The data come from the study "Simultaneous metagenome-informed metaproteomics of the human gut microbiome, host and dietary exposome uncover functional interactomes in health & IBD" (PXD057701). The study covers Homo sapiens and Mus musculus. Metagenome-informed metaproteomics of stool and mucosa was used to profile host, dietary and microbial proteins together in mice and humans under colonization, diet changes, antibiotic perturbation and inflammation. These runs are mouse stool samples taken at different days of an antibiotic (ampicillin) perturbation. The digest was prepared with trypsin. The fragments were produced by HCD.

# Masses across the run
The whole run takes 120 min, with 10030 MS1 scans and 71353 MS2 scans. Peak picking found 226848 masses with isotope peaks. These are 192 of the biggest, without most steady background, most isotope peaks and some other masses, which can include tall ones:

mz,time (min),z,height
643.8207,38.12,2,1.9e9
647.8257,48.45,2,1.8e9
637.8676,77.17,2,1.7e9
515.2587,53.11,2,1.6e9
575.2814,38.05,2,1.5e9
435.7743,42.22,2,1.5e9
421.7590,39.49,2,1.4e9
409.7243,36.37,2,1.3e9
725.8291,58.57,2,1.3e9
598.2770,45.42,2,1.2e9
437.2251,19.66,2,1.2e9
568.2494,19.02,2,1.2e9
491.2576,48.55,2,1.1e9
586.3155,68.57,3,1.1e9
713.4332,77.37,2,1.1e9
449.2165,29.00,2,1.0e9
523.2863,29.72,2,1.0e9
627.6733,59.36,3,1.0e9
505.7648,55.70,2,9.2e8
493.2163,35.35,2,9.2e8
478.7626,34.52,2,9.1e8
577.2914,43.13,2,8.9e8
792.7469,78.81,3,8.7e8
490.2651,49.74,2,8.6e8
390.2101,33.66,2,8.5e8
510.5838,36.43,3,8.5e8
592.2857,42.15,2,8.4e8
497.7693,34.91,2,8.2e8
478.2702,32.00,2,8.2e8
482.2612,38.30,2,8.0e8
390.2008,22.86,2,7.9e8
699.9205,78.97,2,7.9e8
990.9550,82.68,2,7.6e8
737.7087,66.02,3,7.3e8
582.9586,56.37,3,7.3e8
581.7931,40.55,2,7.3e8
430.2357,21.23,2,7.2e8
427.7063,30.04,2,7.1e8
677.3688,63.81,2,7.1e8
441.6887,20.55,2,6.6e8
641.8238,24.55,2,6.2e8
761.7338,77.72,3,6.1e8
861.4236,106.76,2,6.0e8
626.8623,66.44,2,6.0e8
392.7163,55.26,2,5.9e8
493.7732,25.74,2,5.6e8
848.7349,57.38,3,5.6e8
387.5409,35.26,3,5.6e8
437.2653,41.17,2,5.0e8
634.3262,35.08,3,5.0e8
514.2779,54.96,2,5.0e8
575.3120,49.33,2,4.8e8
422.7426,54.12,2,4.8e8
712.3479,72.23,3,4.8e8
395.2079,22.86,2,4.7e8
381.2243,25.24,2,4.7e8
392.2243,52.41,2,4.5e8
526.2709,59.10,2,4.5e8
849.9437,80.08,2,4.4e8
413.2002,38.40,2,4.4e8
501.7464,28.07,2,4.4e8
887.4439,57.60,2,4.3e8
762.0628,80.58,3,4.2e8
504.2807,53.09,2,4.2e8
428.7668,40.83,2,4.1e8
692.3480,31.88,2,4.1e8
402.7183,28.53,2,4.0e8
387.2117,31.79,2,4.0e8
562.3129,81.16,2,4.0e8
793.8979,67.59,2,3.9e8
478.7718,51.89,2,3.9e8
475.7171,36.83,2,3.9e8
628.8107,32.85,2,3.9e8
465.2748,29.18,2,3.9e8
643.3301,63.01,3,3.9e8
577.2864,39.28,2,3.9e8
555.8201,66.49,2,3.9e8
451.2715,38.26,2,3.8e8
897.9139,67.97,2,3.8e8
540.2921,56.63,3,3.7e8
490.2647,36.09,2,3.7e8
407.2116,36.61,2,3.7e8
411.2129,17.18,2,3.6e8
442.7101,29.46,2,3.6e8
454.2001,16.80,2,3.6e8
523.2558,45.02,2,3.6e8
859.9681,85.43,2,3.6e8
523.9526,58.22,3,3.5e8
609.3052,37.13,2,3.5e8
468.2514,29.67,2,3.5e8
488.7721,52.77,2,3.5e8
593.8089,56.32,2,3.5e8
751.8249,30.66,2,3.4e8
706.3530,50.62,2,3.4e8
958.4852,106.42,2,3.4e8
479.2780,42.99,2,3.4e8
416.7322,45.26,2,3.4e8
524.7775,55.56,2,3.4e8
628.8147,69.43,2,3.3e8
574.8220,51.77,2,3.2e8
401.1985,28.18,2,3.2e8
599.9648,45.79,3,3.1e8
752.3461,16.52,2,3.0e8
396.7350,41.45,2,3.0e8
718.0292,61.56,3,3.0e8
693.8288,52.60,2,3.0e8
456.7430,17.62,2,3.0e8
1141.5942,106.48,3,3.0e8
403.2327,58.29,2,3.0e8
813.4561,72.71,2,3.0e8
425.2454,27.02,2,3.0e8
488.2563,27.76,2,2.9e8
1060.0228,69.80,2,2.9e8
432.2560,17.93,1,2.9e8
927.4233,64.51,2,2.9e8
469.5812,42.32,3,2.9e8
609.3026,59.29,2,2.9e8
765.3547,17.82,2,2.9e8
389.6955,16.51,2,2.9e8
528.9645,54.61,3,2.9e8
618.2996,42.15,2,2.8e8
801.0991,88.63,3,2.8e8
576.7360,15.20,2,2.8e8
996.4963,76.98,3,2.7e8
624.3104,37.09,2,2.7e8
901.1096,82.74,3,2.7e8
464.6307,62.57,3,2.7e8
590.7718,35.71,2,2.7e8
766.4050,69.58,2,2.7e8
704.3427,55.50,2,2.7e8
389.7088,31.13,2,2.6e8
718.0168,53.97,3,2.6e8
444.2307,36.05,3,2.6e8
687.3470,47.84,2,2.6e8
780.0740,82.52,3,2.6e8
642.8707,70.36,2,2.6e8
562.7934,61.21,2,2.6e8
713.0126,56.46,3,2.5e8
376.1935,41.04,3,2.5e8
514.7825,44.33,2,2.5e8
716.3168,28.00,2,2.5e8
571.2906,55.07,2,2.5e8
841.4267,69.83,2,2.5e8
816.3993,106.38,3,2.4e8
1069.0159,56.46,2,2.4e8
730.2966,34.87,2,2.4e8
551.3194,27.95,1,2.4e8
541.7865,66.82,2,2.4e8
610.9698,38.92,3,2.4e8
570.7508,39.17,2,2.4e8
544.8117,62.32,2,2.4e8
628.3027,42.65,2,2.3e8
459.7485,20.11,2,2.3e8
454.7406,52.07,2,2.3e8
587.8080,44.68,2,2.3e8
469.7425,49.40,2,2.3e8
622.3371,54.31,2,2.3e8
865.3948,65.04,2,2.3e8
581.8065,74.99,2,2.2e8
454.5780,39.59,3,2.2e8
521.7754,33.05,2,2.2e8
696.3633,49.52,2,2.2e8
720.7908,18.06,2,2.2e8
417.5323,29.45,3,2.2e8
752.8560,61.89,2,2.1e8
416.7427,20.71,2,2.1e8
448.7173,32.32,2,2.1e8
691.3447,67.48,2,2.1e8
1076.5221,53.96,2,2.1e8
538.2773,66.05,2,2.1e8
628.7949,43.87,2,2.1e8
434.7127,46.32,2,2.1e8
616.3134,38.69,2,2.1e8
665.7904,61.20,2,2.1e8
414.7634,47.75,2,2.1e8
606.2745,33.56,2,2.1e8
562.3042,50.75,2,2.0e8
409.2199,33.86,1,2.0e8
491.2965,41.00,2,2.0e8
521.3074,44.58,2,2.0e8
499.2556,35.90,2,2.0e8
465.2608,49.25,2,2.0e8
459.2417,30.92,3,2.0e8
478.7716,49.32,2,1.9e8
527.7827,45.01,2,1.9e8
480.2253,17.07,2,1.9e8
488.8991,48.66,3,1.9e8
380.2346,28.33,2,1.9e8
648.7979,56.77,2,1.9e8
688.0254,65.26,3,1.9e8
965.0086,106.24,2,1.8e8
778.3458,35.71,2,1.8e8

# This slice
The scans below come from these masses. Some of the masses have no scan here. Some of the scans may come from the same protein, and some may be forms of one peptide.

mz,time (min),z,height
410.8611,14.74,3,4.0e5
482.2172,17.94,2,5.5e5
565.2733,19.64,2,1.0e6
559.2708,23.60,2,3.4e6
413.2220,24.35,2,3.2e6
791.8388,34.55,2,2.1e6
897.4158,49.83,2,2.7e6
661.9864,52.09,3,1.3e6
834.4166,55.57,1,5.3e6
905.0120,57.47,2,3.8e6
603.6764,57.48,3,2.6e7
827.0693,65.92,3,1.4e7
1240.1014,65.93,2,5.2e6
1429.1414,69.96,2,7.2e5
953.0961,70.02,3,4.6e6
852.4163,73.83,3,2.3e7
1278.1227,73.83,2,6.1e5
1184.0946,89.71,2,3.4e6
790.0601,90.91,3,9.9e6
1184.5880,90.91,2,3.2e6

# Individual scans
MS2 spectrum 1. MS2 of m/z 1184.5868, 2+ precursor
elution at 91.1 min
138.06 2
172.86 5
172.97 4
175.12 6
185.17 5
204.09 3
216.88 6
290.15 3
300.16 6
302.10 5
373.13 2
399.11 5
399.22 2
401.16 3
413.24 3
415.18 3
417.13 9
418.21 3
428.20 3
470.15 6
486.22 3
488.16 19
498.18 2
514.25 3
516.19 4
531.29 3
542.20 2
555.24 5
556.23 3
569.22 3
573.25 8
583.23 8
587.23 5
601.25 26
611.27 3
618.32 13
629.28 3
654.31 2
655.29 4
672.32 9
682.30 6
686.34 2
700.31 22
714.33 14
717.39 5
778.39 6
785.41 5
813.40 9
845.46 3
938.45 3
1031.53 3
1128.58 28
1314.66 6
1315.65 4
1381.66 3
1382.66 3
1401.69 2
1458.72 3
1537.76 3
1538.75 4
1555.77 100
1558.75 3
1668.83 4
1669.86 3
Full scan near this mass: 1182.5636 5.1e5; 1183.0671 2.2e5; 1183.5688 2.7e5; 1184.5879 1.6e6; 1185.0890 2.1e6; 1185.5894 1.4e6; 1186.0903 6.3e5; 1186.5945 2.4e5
Explained peaks: 175.12 y1 +R | 290.15 y2 +D | 418.21 y3 +Q | 531.29 y4 +L | 618.32 y5 +S | 717.39 y6 +V | 845.46 y7 +Q | 1031.53 y8 +W | 1128.58 y9 +P | 1314.66 y10 +W | 1401.69 y11 +S | 1458.72 y12 +G | 1555.77 y13 +P | 778.39 y13++ | 514.25 b5 | 629.28 b6 +D | 700.31 b7 +A | 813.40 b8 +I | 1537.76 y13-H2O | 1538.75 y13-NH3 | 611.27 b6-H2O | 682.30 b7-H2O | 185.17 a2 | 672.32 a7 | 785.41 a8 | 300.16 int(DAI) | 302.10 int(N[+0.9840]GE) | 417.13 int(N[+0.9840]GED) | 428.20 int(PGSW)
Proposed sequence: IVN[+0.9840]GEDAIPGSWPWQVSLQDR
Estimated probability: 0.90
Competing matches: none in contention
Protein: Chymotrypsinogen B (Ctrb1, Q9CR35, Mus musculus)

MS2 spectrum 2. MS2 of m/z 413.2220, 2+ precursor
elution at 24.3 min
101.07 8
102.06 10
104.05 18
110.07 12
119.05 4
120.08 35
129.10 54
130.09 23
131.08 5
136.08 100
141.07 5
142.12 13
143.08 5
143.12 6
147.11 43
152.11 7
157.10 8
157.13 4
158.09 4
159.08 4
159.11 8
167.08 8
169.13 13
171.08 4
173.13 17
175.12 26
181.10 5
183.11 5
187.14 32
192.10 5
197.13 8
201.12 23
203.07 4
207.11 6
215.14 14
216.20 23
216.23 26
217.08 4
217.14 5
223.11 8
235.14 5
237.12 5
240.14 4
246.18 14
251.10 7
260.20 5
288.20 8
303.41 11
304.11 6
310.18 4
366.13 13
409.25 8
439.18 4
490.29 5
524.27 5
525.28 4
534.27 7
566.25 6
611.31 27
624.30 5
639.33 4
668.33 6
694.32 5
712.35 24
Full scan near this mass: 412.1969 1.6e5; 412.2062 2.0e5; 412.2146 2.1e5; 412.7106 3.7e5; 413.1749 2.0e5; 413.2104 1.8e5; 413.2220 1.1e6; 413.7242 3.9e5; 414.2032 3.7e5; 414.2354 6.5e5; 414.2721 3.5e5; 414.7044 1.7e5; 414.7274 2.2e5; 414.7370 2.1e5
Explained peaks: no ion series assigned
Proposed sequence: unknown

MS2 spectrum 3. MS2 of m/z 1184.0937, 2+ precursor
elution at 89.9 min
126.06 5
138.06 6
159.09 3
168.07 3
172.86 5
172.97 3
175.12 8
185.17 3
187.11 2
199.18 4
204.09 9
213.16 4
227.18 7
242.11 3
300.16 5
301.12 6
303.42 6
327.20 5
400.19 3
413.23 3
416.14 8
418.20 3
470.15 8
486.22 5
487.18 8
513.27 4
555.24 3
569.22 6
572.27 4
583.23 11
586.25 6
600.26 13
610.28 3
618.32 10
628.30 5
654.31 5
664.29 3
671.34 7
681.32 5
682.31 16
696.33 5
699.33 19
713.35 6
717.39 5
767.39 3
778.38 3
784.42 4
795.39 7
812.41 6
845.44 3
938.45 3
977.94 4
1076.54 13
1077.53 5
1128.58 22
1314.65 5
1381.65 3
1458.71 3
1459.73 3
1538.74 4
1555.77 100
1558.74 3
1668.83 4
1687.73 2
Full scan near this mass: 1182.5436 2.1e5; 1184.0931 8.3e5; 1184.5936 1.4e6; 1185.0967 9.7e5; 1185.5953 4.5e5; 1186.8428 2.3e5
Relative to scan 1, this peptide measures about 0.99 Da lighter. The peaks in common include that scan's y5, y6, y7, y9, y10, y12, y13 and y13++. Moved by the same mass: scan 1's b5 to 513.27, b6 to 628.30, b7 to 699.33, b8 to 812.41.
Explained peaks: 175.12 y1 +R | 418.20 y3 +QD | 618.32 y5 +SL | 717.39 y6 +V | 845.44 y7 +Q | 1128.58 y9 +PW | 1314.65 y10 +W | 1458.71 y12 +GS | 1555.77 y13 +P | 778.38 y13++ | 213.16 b2 +IV | 327.20 b3 +N | 513.27 b5 +GE | 628.30 b6 +D | 699.33 b7 +A | 812.41 b8 +I | 1538.74 y13-NH3 | 610.28 b6-H2O | 681.32 b7-H2O | 682.31 b7-NH3 | 795.39 b8-NH3 | 185.17 a2 | 671.34 a7 | 784.42 a8 | 187.11 int(VS) | 242.11 int(PGS) | 300.16 int(DAI) | 301.12 int(NGE) | 400.19 int(VNGE) | 416.14 int(NGED) | 159.09 imm(W) | 1459.73 y12 isotope
Proposed sequence: IVNGEDAIPGSWPWQVSLQDR
Estimated probability: 0.99
Competing matches: none in contention
Protein: Chymotrypsinogen B (Ctrb1, Q9CR35, Mus musculus)

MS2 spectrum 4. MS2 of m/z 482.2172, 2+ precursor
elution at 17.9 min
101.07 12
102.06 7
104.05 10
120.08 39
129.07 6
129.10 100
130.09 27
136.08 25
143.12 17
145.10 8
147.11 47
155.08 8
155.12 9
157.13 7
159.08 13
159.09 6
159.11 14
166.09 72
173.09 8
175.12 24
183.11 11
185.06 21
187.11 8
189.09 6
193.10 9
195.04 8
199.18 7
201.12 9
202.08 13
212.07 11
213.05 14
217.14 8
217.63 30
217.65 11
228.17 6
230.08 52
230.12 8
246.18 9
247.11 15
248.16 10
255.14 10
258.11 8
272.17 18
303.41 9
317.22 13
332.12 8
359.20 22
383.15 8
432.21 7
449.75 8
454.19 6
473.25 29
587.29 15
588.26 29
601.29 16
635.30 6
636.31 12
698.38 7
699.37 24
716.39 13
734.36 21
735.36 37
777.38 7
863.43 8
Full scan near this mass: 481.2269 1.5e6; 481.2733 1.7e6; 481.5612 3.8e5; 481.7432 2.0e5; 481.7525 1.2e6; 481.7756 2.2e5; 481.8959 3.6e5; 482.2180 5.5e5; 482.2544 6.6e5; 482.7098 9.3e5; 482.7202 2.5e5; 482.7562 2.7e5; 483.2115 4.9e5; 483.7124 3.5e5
Explained peaks: 175.12 y1 +R | 272.17 y2 +P | 359.20 y3 +S | 473.25 y4 +N | 587.29 y5 +N | 734.36 y6 +F | 230.08 b2 +DN | 255.14 y2-NH3 | 212.07 b2-H2O | 213.05 b2-NH3 | 202.08 a2 | 120.08 imm(F)
Proposed sequence: DNFNNSPR
Estimated probability: 0.99
Competing matches: none in contention
Protein: Calcium-activated chloride channel regulator 4A (Clca4a, Q6Q473, Mus musculus)

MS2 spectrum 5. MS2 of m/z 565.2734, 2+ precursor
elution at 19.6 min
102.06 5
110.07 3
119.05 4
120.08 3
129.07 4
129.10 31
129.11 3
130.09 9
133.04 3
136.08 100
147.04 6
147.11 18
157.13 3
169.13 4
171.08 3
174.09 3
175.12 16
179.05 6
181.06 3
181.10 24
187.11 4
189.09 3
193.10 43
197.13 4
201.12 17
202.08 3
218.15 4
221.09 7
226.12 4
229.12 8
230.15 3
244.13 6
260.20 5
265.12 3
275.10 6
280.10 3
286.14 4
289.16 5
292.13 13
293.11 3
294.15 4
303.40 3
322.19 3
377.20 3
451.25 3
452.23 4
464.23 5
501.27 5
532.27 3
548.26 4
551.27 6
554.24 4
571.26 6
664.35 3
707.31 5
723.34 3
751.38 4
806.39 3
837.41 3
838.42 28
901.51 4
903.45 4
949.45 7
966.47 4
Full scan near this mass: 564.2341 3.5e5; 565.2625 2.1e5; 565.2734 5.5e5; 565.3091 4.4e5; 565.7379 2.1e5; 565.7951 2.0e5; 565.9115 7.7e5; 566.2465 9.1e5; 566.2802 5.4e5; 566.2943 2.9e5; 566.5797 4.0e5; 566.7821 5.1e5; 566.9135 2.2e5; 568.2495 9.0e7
Explained peaks: 147.11 y1 +K | 377.20 y3 +TE | 464.23 y4 +S | 551.27 y5 +S | 664.35 y6 +L | 751.38 y7 +S | 838.42 y8 +S | 966.47 y9 +Q | 292.13 b2 +YQ | 129.10 y1-H2O | 130.09 y1-NH3 | 949.45 y9-NH3 | 275.10 b2-NH3 | 102.06 imm(E) | 136.08 imm(Y)
Proposed sequence: YQSSLSSTEK
Estimated probability: 0.99
Competing matches: none in contention
Protein: Endoplasmic reticulum aminopeptidase 1 (Erap1, Q9EQH2, Mus musculus)

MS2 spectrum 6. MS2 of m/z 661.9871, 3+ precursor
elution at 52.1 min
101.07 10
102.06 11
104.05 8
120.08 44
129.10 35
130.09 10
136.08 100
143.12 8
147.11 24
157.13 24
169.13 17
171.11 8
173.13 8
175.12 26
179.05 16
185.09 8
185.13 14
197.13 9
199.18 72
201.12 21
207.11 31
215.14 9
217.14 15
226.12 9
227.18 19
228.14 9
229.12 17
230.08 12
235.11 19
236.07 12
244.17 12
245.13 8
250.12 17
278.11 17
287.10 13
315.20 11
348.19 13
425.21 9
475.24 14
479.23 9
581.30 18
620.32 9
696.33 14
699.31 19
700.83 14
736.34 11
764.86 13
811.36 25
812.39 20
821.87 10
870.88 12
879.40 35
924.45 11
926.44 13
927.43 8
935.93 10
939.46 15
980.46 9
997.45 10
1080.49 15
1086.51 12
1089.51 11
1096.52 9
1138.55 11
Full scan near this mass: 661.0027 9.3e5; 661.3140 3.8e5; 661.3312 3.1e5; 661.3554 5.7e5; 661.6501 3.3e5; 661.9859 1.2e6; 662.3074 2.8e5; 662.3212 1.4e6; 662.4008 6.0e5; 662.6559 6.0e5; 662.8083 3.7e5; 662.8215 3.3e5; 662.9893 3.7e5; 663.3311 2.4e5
Explained peaks: 175.12 y1 +R | 425.21 y3 +YS | 581.30 y5 +GV | 696.33 y6 +D | 811.36 y7 +D | 939.46 y8 +K | 1086.51 y9 +F | 700.83 y13++ | 736.34 y14++ +A | 764.86 y15++ +G | 821.87 y16++ +N | 879.40 y17++ +D | 935.93 y18++ +L | 227.18 b2 +LL | 870.88 y17-NH3++ | 199.18 a2 | 201.12 int(LD-CO) | 229.12 int(LD) | 230.08 int(DN) | 287.10 int(DNG) | 120.08 imm(F) | 136.08 imm(Y)
Proposed sequence: LLDNGAGADAFKDDGVYSR
Estimated probability: 0.99
Competing matches: none in contention
Protein: Calcium-activated chloride channel regulator 4A (Clca4a, Q6Q473, Mus musculus)

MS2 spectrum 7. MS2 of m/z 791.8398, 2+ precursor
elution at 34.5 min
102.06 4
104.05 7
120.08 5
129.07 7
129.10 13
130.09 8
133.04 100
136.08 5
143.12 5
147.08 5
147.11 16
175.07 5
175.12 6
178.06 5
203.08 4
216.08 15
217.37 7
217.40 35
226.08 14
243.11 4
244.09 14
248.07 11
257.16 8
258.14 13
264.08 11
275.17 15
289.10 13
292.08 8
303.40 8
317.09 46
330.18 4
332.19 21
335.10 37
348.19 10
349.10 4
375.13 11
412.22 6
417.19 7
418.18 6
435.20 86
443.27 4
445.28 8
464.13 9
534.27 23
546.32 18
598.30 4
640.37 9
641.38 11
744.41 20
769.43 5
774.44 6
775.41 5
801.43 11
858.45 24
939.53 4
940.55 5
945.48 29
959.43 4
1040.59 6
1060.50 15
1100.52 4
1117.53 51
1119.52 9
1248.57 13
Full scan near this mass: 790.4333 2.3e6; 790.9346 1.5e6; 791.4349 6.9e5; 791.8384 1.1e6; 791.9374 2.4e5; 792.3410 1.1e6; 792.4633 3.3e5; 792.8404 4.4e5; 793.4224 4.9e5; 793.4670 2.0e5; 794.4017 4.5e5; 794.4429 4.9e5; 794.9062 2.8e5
Explained peaks: 147.11 y1 +K | 275.17 y2 +Q | 435.20 y3 +C[+57.0215] | 534.27 y4 +V | 744.41 y6 +PL | 801.43 y7 +G | 858.45 y8 +G | 945.48 y9 +S | 1060.50 y10 +D | 1117.53 y11 +G | 1248.57 y12 +M | 175.07 b2 +SS | 335.10 b3 +C[+57.0215] | 129.10 y1-H2O | 130.09 y1-NH3 | 257.16 y2-H2O | 258.14 y2-NH3 | 417.19 y3-H2O | 418.18 y3-NH3 | 317.09 b3-H2O | 147.08 a2 | 248.07 int(SC[+57.0215]) | 264.08 int(C[+57.0215]M-CO) | 289.10 int(C[+57.0215]Q) | 292.08 int(C[+57.0215]M) | 349.10 int(C[+57.0215]MG) | 464.13 int(C[+57.0215]MGD) | 598.30 int(PLVC[+57.0215]Q) | 104.05 imm(M) | 133.04 imm(C(cam))
Proposed sequence: SSC[+57.0215]MGDSGGPLVC[+57.0215]QK
Estimated probability: 0.99
Competing matches: none in contention
Protein: Chymotrypsinogen B (Ctrb1, Q9CR35, Mus musculus) (or a close relative)

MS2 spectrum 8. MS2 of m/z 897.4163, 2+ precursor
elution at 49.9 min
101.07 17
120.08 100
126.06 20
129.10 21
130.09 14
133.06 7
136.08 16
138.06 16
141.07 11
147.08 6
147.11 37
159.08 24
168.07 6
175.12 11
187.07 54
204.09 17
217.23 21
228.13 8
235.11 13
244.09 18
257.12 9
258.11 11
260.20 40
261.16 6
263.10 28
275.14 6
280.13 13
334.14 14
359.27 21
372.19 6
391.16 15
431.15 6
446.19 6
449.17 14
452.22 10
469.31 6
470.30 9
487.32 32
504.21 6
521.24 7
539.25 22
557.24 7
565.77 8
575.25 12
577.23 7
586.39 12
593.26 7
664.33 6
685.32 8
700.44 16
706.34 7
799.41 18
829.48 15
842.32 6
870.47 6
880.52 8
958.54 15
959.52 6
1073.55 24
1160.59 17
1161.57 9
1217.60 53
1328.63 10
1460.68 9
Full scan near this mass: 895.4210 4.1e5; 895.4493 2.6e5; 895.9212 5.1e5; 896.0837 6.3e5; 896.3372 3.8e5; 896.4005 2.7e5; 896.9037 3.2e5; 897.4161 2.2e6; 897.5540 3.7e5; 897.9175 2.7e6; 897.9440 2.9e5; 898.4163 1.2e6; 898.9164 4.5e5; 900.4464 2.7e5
Explained peaks: 147.11 y1 +K | 260.20 y2 +L | 359.27 y3 +V | 487.32 y4 +Q | 586.39 y5 +V | 700.44 y6 +N | 829.48 y7 +E | 1073.55 y9 +DE | 1160.59 y10 +S | 1217.60 y11 +G | 1460.68 y13 +DQ | 187.07 b2 +GE | 334.14 b3 +F | 449.17 b4 +D | 577.23 b5 +Q | 129.10 y1-H2O | 130.09 y1-NH3 | 469.31 y4-H2O | 470.30 y4-NH3 | 1328.63 y12-NH3 | 664.33 y12-H2O++ | 431.15 b4-H2O | 159.08 a2 | 228.13 int(VQ) | 235.11 int(FD-CO) | 244.09 int(DQ) | 263.10 int(FD) | 391.16 int(FDQ) | 101.07 imm(Q) | 120.08 imm(F)
Proposed sequence: GEFDQGSDEENVQVLK
Estimated probability: 0.99
Competing matches: none in contention
Protein: Chymotrypsinogen B (Ctrb1, Q9CR35, Mus musculus)

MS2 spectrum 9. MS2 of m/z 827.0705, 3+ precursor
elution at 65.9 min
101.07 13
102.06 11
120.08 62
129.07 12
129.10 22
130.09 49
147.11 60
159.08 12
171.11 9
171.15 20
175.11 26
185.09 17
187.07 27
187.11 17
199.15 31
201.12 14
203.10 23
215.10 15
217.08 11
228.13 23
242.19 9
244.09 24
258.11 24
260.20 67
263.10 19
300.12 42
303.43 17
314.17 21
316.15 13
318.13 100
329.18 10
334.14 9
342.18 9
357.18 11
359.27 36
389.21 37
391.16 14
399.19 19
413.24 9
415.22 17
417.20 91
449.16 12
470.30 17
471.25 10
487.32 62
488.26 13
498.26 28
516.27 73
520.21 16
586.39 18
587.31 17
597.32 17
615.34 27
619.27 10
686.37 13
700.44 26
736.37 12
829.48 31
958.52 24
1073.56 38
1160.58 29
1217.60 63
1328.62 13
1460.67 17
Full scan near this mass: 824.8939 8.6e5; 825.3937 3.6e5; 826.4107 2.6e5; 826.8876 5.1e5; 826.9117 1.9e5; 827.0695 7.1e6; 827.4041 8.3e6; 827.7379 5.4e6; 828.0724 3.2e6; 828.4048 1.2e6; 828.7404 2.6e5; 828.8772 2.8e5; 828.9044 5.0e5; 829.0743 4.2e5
Against scan 8, the neutral mass is about 685.37 Da heavier. Recurring here: scan 8's y3, y4, y5, y6, y7, y9, y10 and y11.
Explained peaks: 147.11 y1 +K | 260.20 y2 +L | 359.27 y3 +V | 487.32 y4 +Q | 586.39 y5 +V | 700.44 y6 +N | 829.48 y7 +E | 958.52 y8 +E | 1073.56 y9 +D | 1160.58 y10 +S | 1217.60 y11 +G | 203.10 b2 +TT | 318.13 b3 +D | 417.20 b4 +V | 516.27 b5 +V | 615.34 b6 +V | 686.37 b7 +A | 129.10 y1-H2O | 130.09 y1-NH3 | 242.19 y2-H2O | 470.30 y4-NH3 | 471.25 y8-NH3++ | 1328.62 y12-NH3 | 185.09 b2-H2O | 300.12 b3-H2O | 399.19 b4-H2O | 498.26 b5-H2O | 597.32 b6-H2O | 175.11 a2 | 389.21 a4 | 129.07 int(AG) | 159.08 int(GE-CO) | 171.11 int(VA) | 171.15 int(VV-CO) | 187.07 int(GE) | 187.11 int(DV-CO) | 199.15 int(VV) | 215.10 int(DV) | 217.08 int(TD) | 228.13 int(VQ) | 244.09 int(DQ) | 258.11 int(AGE) | 263.10 int(FD) | 314.17 int(DVV) | 316.15 int(TDV) | 334.14 int(GEF) | 342.18 int(NVQ) | 357.18 int(VAGE) | 391.16 int(FDQ) | 413.24 int(DVVV) | 415.22 int(TDVV) | 449.16 int(GEFD) | 520.21 int(EFDQ) | 101.07 imm(Q) | 102.06 imm(E) | 120.08 imm(F)
Proposed sequence: TTDVVVAGEFDQGSDEENVQVLK
Estimated probability: 0.99
Competing matches: none in contention
Protein: Chymotrypsinogen B (Ctrb1, Q9CR35, Mus musculus)

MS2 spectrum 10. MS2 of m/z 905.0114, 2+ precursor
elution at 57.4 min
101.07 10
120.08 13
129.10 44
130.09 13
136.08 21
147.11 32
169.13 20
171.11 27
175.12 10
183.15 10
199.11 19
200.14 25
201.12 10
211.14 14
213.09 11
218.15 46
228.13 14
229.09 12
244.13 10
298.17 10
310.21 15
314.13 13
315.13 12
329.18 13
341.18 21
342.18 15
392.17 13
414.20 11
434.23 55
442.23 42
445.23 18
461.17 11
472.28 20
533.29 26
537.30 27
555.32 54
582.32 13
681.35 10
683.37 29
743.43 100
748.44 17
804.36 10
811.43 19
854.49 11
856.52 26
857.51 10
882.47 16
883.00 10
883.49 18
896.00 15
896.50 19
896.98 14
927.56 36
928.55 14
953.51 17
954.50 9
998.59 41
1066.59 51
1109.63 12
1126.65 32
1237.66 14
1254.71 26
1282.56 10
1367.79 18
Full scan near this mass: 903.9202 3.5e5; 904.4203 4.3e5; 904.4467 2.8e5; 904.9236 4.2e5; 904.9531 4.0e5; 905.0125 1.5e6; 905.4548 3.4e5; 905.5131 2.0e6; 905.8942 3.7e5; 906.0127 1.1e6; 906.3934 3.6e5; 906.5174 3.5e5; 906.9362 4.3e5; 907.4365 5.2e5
Explained peaks: 147.11 y1 +K | 218.15 y2 +A | 434.23 y4 +SE | 533.29 y5 +V | 743.43 y7 +PI | 856.52 y8 +L | 927.56 y9 +A | 998.59 y10 +A | 1126.65 y11 +Q | 1254.71 y12 +Q | 1367.79 y13 +L | 748.44 y14++ +K | 854.49 y16++ +PD | 199.11 b2 +TP | 314.13 b3 +D | 442.23 b4 +K | 555.32 b5 +L | 683.37 b6 +Q | 811.43 b7 +Q | 882.47 b8 +A | 953.51 b9 +A | 1066.59 b10 +L | 582.32 b11++ +P | 129.10 y1-H2O | 130.09 y1-NH3 | 200.14 y2-H2O | 201.12 y2-NH3 | 329.18 y3-H2O | 1109.63 y11-NH3 | 537.30 b5-H2O | 171.11 a2 | 896.00 precursor-H2O++ | 896.50 precursor-NH3++ | 183.15 int(LP-CO) | 211.14 int(LP) | 213.09 int(PD) | 244.13 int(DK) | 310.21 int(PIV) | 341.18 int(PDK) | 101.07 imm(Q)
Proposed sequence: TPDKLQQAALPIVSEAK
Estimated probability: 0.99
Competing matches: none in contention
Protein: Chymotrypsinogen B (Ctrb1, Q9CR35, Mus musculus)

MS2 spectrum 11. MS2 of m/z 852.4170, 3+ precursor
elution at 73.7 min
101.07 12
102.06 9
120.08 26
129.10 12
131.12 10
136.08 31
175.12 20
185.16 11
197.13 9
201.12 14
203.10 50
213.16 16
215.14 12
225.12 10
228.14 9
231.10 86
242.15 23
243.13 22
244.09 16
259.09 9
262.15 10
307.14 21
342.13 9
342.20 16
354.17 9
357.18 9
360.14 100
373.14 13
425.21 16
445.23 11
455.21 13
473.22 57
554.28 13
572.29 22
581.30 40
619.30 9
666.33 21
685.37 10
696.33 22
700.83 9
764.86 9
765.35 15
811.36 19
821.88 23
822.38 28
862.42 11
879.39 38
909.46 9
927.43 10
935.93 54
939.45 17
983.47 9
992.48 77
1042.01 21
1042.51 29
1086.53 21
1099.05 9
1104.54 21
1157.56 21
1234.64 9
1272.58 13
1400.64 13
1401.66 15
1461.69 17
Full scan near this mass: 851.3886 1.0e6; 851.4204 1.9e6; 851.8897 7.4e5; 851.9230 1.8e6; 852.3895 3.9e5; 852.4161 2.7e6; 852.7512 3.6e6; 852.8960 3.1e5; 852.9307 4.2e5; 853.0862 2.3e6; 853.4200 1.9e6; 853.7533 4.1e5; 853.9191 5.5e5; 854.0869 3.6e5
Compared with scan 6, the neutral mass is about 571.29 Da heavier. The peaks in common include that scan's y7, y8, y9, y13++, y15++, y16++, y17++ and y18++.
Explained peaks: 175.12 y1 +R | 262.15 y2 +S | 425.21 y3 +Y | 581.30 y5 +GV | 696.33 y6 +D | 811.36 y7 +D | 939.45 y8 +K | 1086.53 y9 +F | 1157.56 y10 +A | 1272.58 y11 +D | 1400.64 y13 +GA | 700.83 y13++ | 764.86 y15++ +GA | 821.88 y16++ +N | 879.39 y17++ +D | 935.93 y18++ +L | 992.48 y19++ +L | 1042.01 y20++ +V | 231.10 b2 +TE | 360.14 b3 +E | 473.22 b4 +L | 572.29 b5 +V | 685.37 b6 +L | 927.43 y18-NH3++ | 983.47 y19-H2O++ | 342.13 b3-H2O | 455.21 b4-H2O | 554.28 b5-H2O | 203.10 a2 | 445.23 a4 | 185.16 int(LV-CO) | 213.16 int(LV) | 215.14 int(EL-CO) | 225.12 int(EL-H2O) | 243.13 int(EL) | 244.09 int(GAD) | 259.09 int(EE) | 342.20 int(ELV) | 102.06 imm(E) | 120.08 imm(F) | 136.08 imm(Y) | 765.35 y15++ isotope | 822.38 y16++ isotope | 1042.51 y20++ isotope | 1401.66 y13 isotope
Proposed sequence: TEELVLLDNGAGADAFKDDGVYSR
Estimated probability: 0.99
Competing matches: none in contention
Protein: Calcium-activated chloride channel regulator 4A (Clca4a, Q6Q473, Mus musculus)

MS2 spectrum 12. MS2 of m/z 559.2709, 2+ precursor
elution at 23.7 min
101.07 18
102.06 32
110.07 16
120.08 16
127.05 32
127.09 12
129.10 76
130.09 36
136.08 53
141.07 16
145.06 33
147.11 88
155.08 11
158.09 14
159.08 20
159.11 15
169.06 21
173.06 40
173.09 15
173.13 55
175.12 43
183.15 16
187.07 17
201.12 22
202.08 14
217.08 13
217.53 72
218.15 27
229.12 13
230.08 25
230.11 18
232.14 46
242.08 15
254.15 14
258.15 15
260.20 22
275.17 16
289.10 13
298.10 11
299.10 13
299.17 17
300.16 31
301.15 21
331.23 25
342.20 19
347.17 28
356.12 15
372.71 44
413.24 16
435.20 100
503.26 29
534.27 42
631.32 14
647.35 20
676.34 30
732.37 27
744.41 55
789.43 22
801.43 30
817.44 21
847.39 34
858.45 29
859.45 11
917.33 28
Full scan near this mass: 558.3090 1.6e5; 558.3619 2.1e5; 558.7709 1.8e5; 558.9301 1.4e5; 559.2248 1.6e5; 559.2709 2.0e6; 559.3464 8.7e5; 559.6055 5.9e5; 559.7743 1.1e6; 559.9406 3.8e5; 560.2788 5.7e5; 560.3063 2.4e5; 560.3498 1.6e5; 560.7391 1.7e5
Compared with scan 7, the neutral mass is about 465.14 Da lighter. Recurring here: that scan's y1, y2, y3, y4, y6, y7 and y8.
Explained peaks: 147.11 y1 +K | 275.17 y2 +Q | 435.20 y3 +C[+57.0215] | 534.27 y4 +V | 647.35 y5 +L | 744.41 y6 +P | 372.71 y6++ | 801.43 y7 +G | 858.45 y8 +G | 173.06 b2 +GD | 129.10 y1-H2O | 130.09 y1-NH3 | 258.15 y2-NH3 | 242.08 b3-H2O | 299.10 b4-H2O | 356.12 b5-H2O | 145.06 a2 | 202.08 int(SGG) | 101.07 imm(Q)
Proposed sequence: GDSGGPLVC[+57.0215]QK
Estimated probability: 0.99
Competing matches: none in contention
Protein: Chymotrypsinogen B (Ctrb1, Q9CR35, Mus musculus) (or a close relative)

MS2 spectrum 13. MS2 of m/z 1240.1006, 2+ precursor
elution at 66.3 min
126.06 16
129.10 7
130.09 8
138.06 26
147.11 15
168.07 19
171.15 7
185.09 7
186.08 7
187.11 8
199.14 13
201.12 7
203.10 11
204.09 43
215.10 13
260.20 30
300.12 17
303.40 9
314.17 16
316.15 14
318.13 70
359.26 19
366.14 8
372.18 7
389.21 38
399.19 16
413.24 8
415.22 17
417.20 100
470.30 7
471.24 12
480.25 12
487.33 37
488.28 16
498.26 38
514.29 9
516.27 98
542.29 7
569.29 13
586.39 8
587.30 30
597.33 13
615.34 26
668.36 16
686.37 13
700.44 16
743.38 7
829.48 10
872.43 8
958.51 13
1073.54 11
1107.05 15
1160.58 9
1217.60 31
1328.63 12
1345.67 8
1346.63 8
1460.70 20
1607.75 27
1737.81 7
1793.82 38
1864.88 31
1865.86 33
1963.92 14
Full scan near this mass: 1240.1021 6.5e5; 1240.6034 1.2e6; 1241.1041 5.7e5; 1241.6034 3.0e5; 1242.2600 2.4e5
The same neutral mass as scan 9, in a different charge state and at about the same time. Recurring here: scan 9's y4, y5, y6, y7, y8, y9, y10 and y11.
Explained peaks: 147.11 y1 +K | 260.20 y2 +L | 359.26 y3 +V | 487.33 y4 +Q | 586.39 y5 +V | 700.44 y6 +N | 829.48 y7 +E | 958.51 y8 +E | 1073.54 y9 +D | 1160.58 y10 +S | 1217.60 y11 +G | 1345.67 y12 +Q | 1460.70 y13 +D | 1607.75 y14 +F | 1793.82 y16 +GE | 1864.88 y17 +A | 1963.92 y18 +V | 203.10 b2 +TT | 318.13 b3 +D | 417.20 b4 +V | 516.27 b5 +V | 615.34 b6 +V | 686.37 b7 +A | 743.38 b8 +G | 872.43 b9 +E | 129.10 y1-H2O | 130.09 y1-NH3 | 470.30 y4-NH3 | 1328.63 y12-NH3 | 185.09 b2-H2O | 300.12 b3-H2O | 399.19 b4-H2O | 498.26 b5-H2O | 597.33 b6-H2O | 668.36 b7-H2O | 389.21 a4 | 488.28 a5 | 171.15 int(VV-CO) | 187.11 int(DV-CO) | 199.14 int(VV) | 215.10 int(DV) | 314.17 int(DVV) | 316.15 int(TDV) | 413.24 int(DVVV) | 415.22 int(TDVV)
Proposed sequence: TTDVVVAGEFDQGSDEENVQVLK
Estimated probability: 0.99
Competing matches: none in contention
Protein: Chymotrypsinogen B (Ctrb1, Q9CR35, Mus musculus)

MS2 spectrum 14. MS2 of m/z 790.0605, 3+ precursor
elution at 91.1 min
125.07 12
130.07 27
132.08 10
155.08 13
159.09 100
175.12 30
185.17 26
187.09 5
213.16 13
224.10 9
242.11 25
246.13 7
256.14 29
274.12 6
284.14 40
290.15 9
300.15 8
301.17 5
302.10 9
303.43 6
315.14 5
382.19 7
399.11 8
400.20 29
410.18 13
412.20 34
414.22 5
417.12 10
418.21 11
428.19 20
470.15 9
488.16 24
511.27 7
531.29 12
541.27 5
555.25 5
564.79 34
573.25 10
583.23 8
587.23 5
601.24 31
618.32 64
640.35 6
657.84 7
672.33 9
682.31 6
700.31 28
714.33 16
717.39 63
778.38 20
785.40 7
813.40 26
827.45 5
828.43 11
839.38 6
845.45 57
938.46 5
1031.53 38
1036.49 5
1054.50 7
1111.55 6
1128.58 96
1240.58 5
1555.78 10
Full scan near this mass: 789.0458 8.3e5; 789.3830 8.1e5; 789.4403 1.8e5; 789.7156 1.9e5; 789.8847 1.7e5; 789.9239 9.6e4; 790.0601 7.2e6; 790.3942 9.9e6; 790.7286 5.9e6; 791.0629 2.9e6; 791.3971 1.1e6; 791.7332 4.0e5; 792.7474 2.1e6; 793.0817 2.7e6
The same neutral mass as scan 1, in a different charge state and at about the same time. Shared peaks include scan 1's y4, y5, y6, y7, y8, y9, y13 and y13++.
Explained peaks: 175.12 y1 +R | 290.15 y2 +D | 418.21 y3 +Q | 531.29 y4 +L | 618.32 y5 +S | 717.39 y6 +V | 845.45 y7 +Q | 1031.53 y8 +W | 1128.58 y9 +P | 564.79 y9++ | 657.84 y10++ +W | 1555.78 y13 +PGS | 778.38 y13++ | 213.16 b2 +IV | 700.31 b7 | 813.40 b8 +I | 1054.50 b11 +PGS | 1240.58 b12 +W | 400.20 y3-H2O | 827.45 y7-H2O | 828.43 y7-NH3 | 414.22 y7-H2O++ | 1111.55 y9-NH3 | 682.31 b7-H2O | 1036.49 b11-H2O | 185.17 a2 | 785.40 a8 | 155.08 int(PG) | 224.10 int(PGS-H2O) | 242.11 int(PGS) | 246.13 int(SW-CO) | 256.14 int(WP-CO) | 274.12 int(SW) | 284.14 int(WP) | 300.15 int(DAI) | 302.10 int(N[+0.9840]GE) | 315.14 int(WQ) | 412.20 int(PWQ) | 417.12 int(N[+0.9840]GED) | 428.19 int(PGSW) | 511.27 int(PWQV) | 159.09 imm(W)
Proposed sequence: IVN[+0.9840]GEDAIPGSWPWQVSLQDR
Estimated probability: 0.90
Competing matches: none in contention
Protein: Chymotrypsinogen B (Ctrb1, Q9CR35, Mus musculus)

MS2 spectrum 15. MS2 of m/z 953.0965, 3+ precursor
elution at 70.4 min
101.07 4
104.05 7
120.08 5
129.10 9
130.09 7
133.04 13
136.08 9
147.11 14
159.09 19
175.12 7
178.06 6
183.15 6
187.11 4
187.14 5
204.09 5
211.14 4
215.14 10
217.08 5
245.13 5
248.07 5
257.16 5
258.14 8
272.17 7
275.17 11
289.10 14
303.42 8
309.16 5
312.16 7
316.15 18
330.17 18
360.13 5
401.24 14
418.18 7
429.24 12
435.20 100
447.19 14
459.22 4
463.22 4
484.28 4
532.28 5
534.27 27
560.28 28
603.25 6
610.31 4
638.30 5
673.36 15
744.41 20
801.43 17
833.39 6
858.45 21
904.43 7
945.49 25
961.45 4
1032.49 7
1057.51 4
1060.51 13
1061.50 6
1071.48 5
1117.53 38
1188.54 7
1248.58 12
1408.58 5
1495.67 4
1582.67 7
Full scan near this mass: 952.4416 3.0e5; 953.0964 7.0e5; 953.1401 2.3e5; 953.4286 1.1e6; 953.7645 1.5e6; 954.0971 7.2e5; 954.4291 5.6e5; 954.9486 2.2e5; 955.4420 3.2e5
Against scan 7, this peptide measures about 1274.60 Da heavier. The peaks in common include that scan's y4, y6, y7, y8, y9, y10, y11 and y12.
Explained peaks: 147.11 y1 +K | 275.17 y2 +Q | 435.20 y3 +C[+57.0215] | 534.27 y4 +V | 744.41 y6 +PL | 801.43 y7 +G | 858.45 y8 +G | 945.49 y9 +S | 1060.51 y10 +D | 1117.53 y11 +G | 1248.58 y12 +M | 1582.67 y15 +SSC[+57.0215] | 215.14 b2 +IT | 330.17 b3 +D | 429.24 b4 +V | 560.28 b5 +M | 673.36 b6 +I | 833.39 b7 +C[+57.0215] | 904.43 b8 +A | 961.45 b9 +G | 1032.49 b10 +A | 129.10 y1-H2O | 130.09 y1-NH3 | 257.16 y2-H2O | 258.14 y2-NH3 | 418.18 y3-NH3 | 312.16 b3-H2O | 187.14 a2 | 401.24 a4 | 532.28 a5 | 183.15 int(PL-CO) | 187.11 int(VS) | 211.14 int(PL) | 217.08 int(TD) | 245.13 int(MI) | 248.07 int(SC[+57.0215]) | 289.10 int(C[+57.0215]Q) | 316.15 int(TDV) | 360.13 int(C[+57.0215]AGA) | 447.19 int(TDVM) | 101.07 imm(Q) | 104.05 imm(M) | 133.04 imm(C(cam))
Proposed sequence: ITDVMIC[+57.0215]AGASGVSSC[+57.0215]MGDSGGPLVC[+57.0215]QK
Estimated probability: 0.99
Competing matches: none in contention
Protein: Chymotrypsinogen B (Ctrb1, Q9CR35, Mus musculus) (or a close relative)

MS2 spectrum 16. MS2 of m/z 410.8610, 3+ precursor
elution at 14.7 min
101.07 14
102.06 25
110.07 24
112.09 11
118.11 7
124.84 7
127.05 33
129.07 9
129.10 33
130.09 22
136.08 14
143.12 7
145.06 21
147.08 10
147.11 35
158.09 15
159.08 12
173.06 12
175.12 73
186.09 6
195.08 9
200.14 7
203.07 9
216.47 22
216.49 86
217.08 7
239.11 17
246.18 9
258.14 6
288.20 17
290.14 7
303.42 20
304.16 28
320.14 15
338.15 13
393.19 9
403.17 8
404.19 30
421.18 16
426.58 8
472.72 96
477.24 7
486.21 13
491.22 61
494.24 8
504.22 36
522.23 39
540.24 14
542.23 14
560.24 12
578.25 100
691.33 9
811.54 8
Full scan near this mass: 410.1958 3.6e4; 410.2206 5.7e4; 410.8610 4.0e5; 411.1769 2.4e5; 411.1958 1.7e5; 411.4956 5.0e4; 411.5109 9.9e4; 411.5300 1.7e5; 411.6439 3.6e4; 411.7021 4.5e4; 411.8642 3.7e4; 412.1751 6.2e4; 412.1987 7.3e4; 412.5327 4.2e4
Explained peaks: 175.12 y1 +R | 290.14 y2 +D | 404.19 y3 +N | 491.22 y4 +S | 578.25 y5 +S | 691.33 y6 +I | 338.15 b3 +EAH | 540.24 b5 +TT | 158.09 y1-NH3 | 560.24 y5-H2O | 320.14 b3-H2O | 421.18 b4-H2O | 522.23 b5-H2O | 102.06 a1 | 110.07 imm(H) | 112.09 imm(R-NH3)
Proposed sequence: EAHTTISSNDR
Estimated probability: 0.90
Competing matches: none in contention
Protein: Endoplasmic reticulum aminopeptidase 1 (Erap1, Q9EQH2, Mus musculus)

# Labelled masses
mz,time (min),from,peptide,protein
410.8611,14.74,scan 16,EAHTTISSNDR,Erap1
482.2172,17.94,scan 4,DNFNNSPR,Clca4a
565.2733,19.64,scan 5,YQSSLSSTEK,Erap1
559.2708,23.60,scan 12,GDSGGPLVC[+57.0215]QK,Ctrb1 (or a close relative)
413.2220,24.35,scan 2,unassigned,-
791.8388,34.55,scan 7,SSC[+57.0215]MGDSGGPLVC[+57.0215]QK,Ctrb1 (or a close relative)
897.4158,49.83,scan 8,GEFDQGSDEENVQVLK,Ctrb1
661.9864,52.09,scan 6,LLDNGAGADAFKDDGVYSR,Clca4a
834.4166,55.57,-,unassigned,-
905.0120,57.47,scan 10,TPDKLQQAALPIVSEAK,Ctrb1
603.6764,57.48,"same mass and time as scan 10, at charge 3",TPDKLQQAALPIVSEAK,Ctrb1
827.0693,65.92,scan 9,TTDVVVAGEFDQGSDEENVQVLK,Ctrb1
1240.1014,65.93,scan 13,TTDVVVAGEFDQGSDEENVQVLK,Ctrb1
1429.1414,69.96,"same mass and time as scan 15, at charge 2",ITDVMIC[+57.0215]AGASGVSSC[+57.0215]MGDSGGPLVC[+57.0215]QK,Ctrb1 (or a close relative)
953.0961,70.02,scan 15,ITDVMIC[+57.0215]AGASGVSSC[+57.0215]MGDSGGPLVC[+57.0215]QK,Ctrb1 (or a close relative)
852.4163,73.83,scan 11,TEELVLLDNGAGADAFKDDGVYSR,Clca4a
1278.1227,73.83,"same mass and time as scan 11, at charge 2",TEELVLLDNGAGADAFKDDGVYSR,Clca4a
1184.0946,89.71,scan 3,IVNGEDAIPGSWPWQVSLQDR,Ctrb1
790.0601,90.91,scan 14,IVN[+0.9840]GEDAIPGSWPWQVSLQDR,Ctrb1
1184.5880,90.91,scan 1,IVN[+0.9840]GEDAIPGSWPWQVSLQDR,Ctrb1

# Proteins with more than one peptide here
- Scans 1, 3, 7, 8, 9, 10, 12, 13, 14 and 15: 7 peptides of Chymotrypsinogen B (Ctrb1, Q9CR35, Mus musculus). These scans cover residues 34-54, 80-102, 169-185 and 194-221 of its 263 residues. 3 of the peptides could also come from a close relative.
- Scans 4, 6 and 11: 3 peptides of Calcium-activated chloride channel regulator 4A (Clca4a, Q6Q473, Mus musculus). These scans cover residues 641-664 and 803-810 of its 924 residues.
- Scans 5 and 16: 2 peptides of Endoplasmic reticulum aminopeptidase 1 (Erap1, Q9EQH2, Mus musculus). These scans cover residues 615-625 and 778-787 of its 930 residues.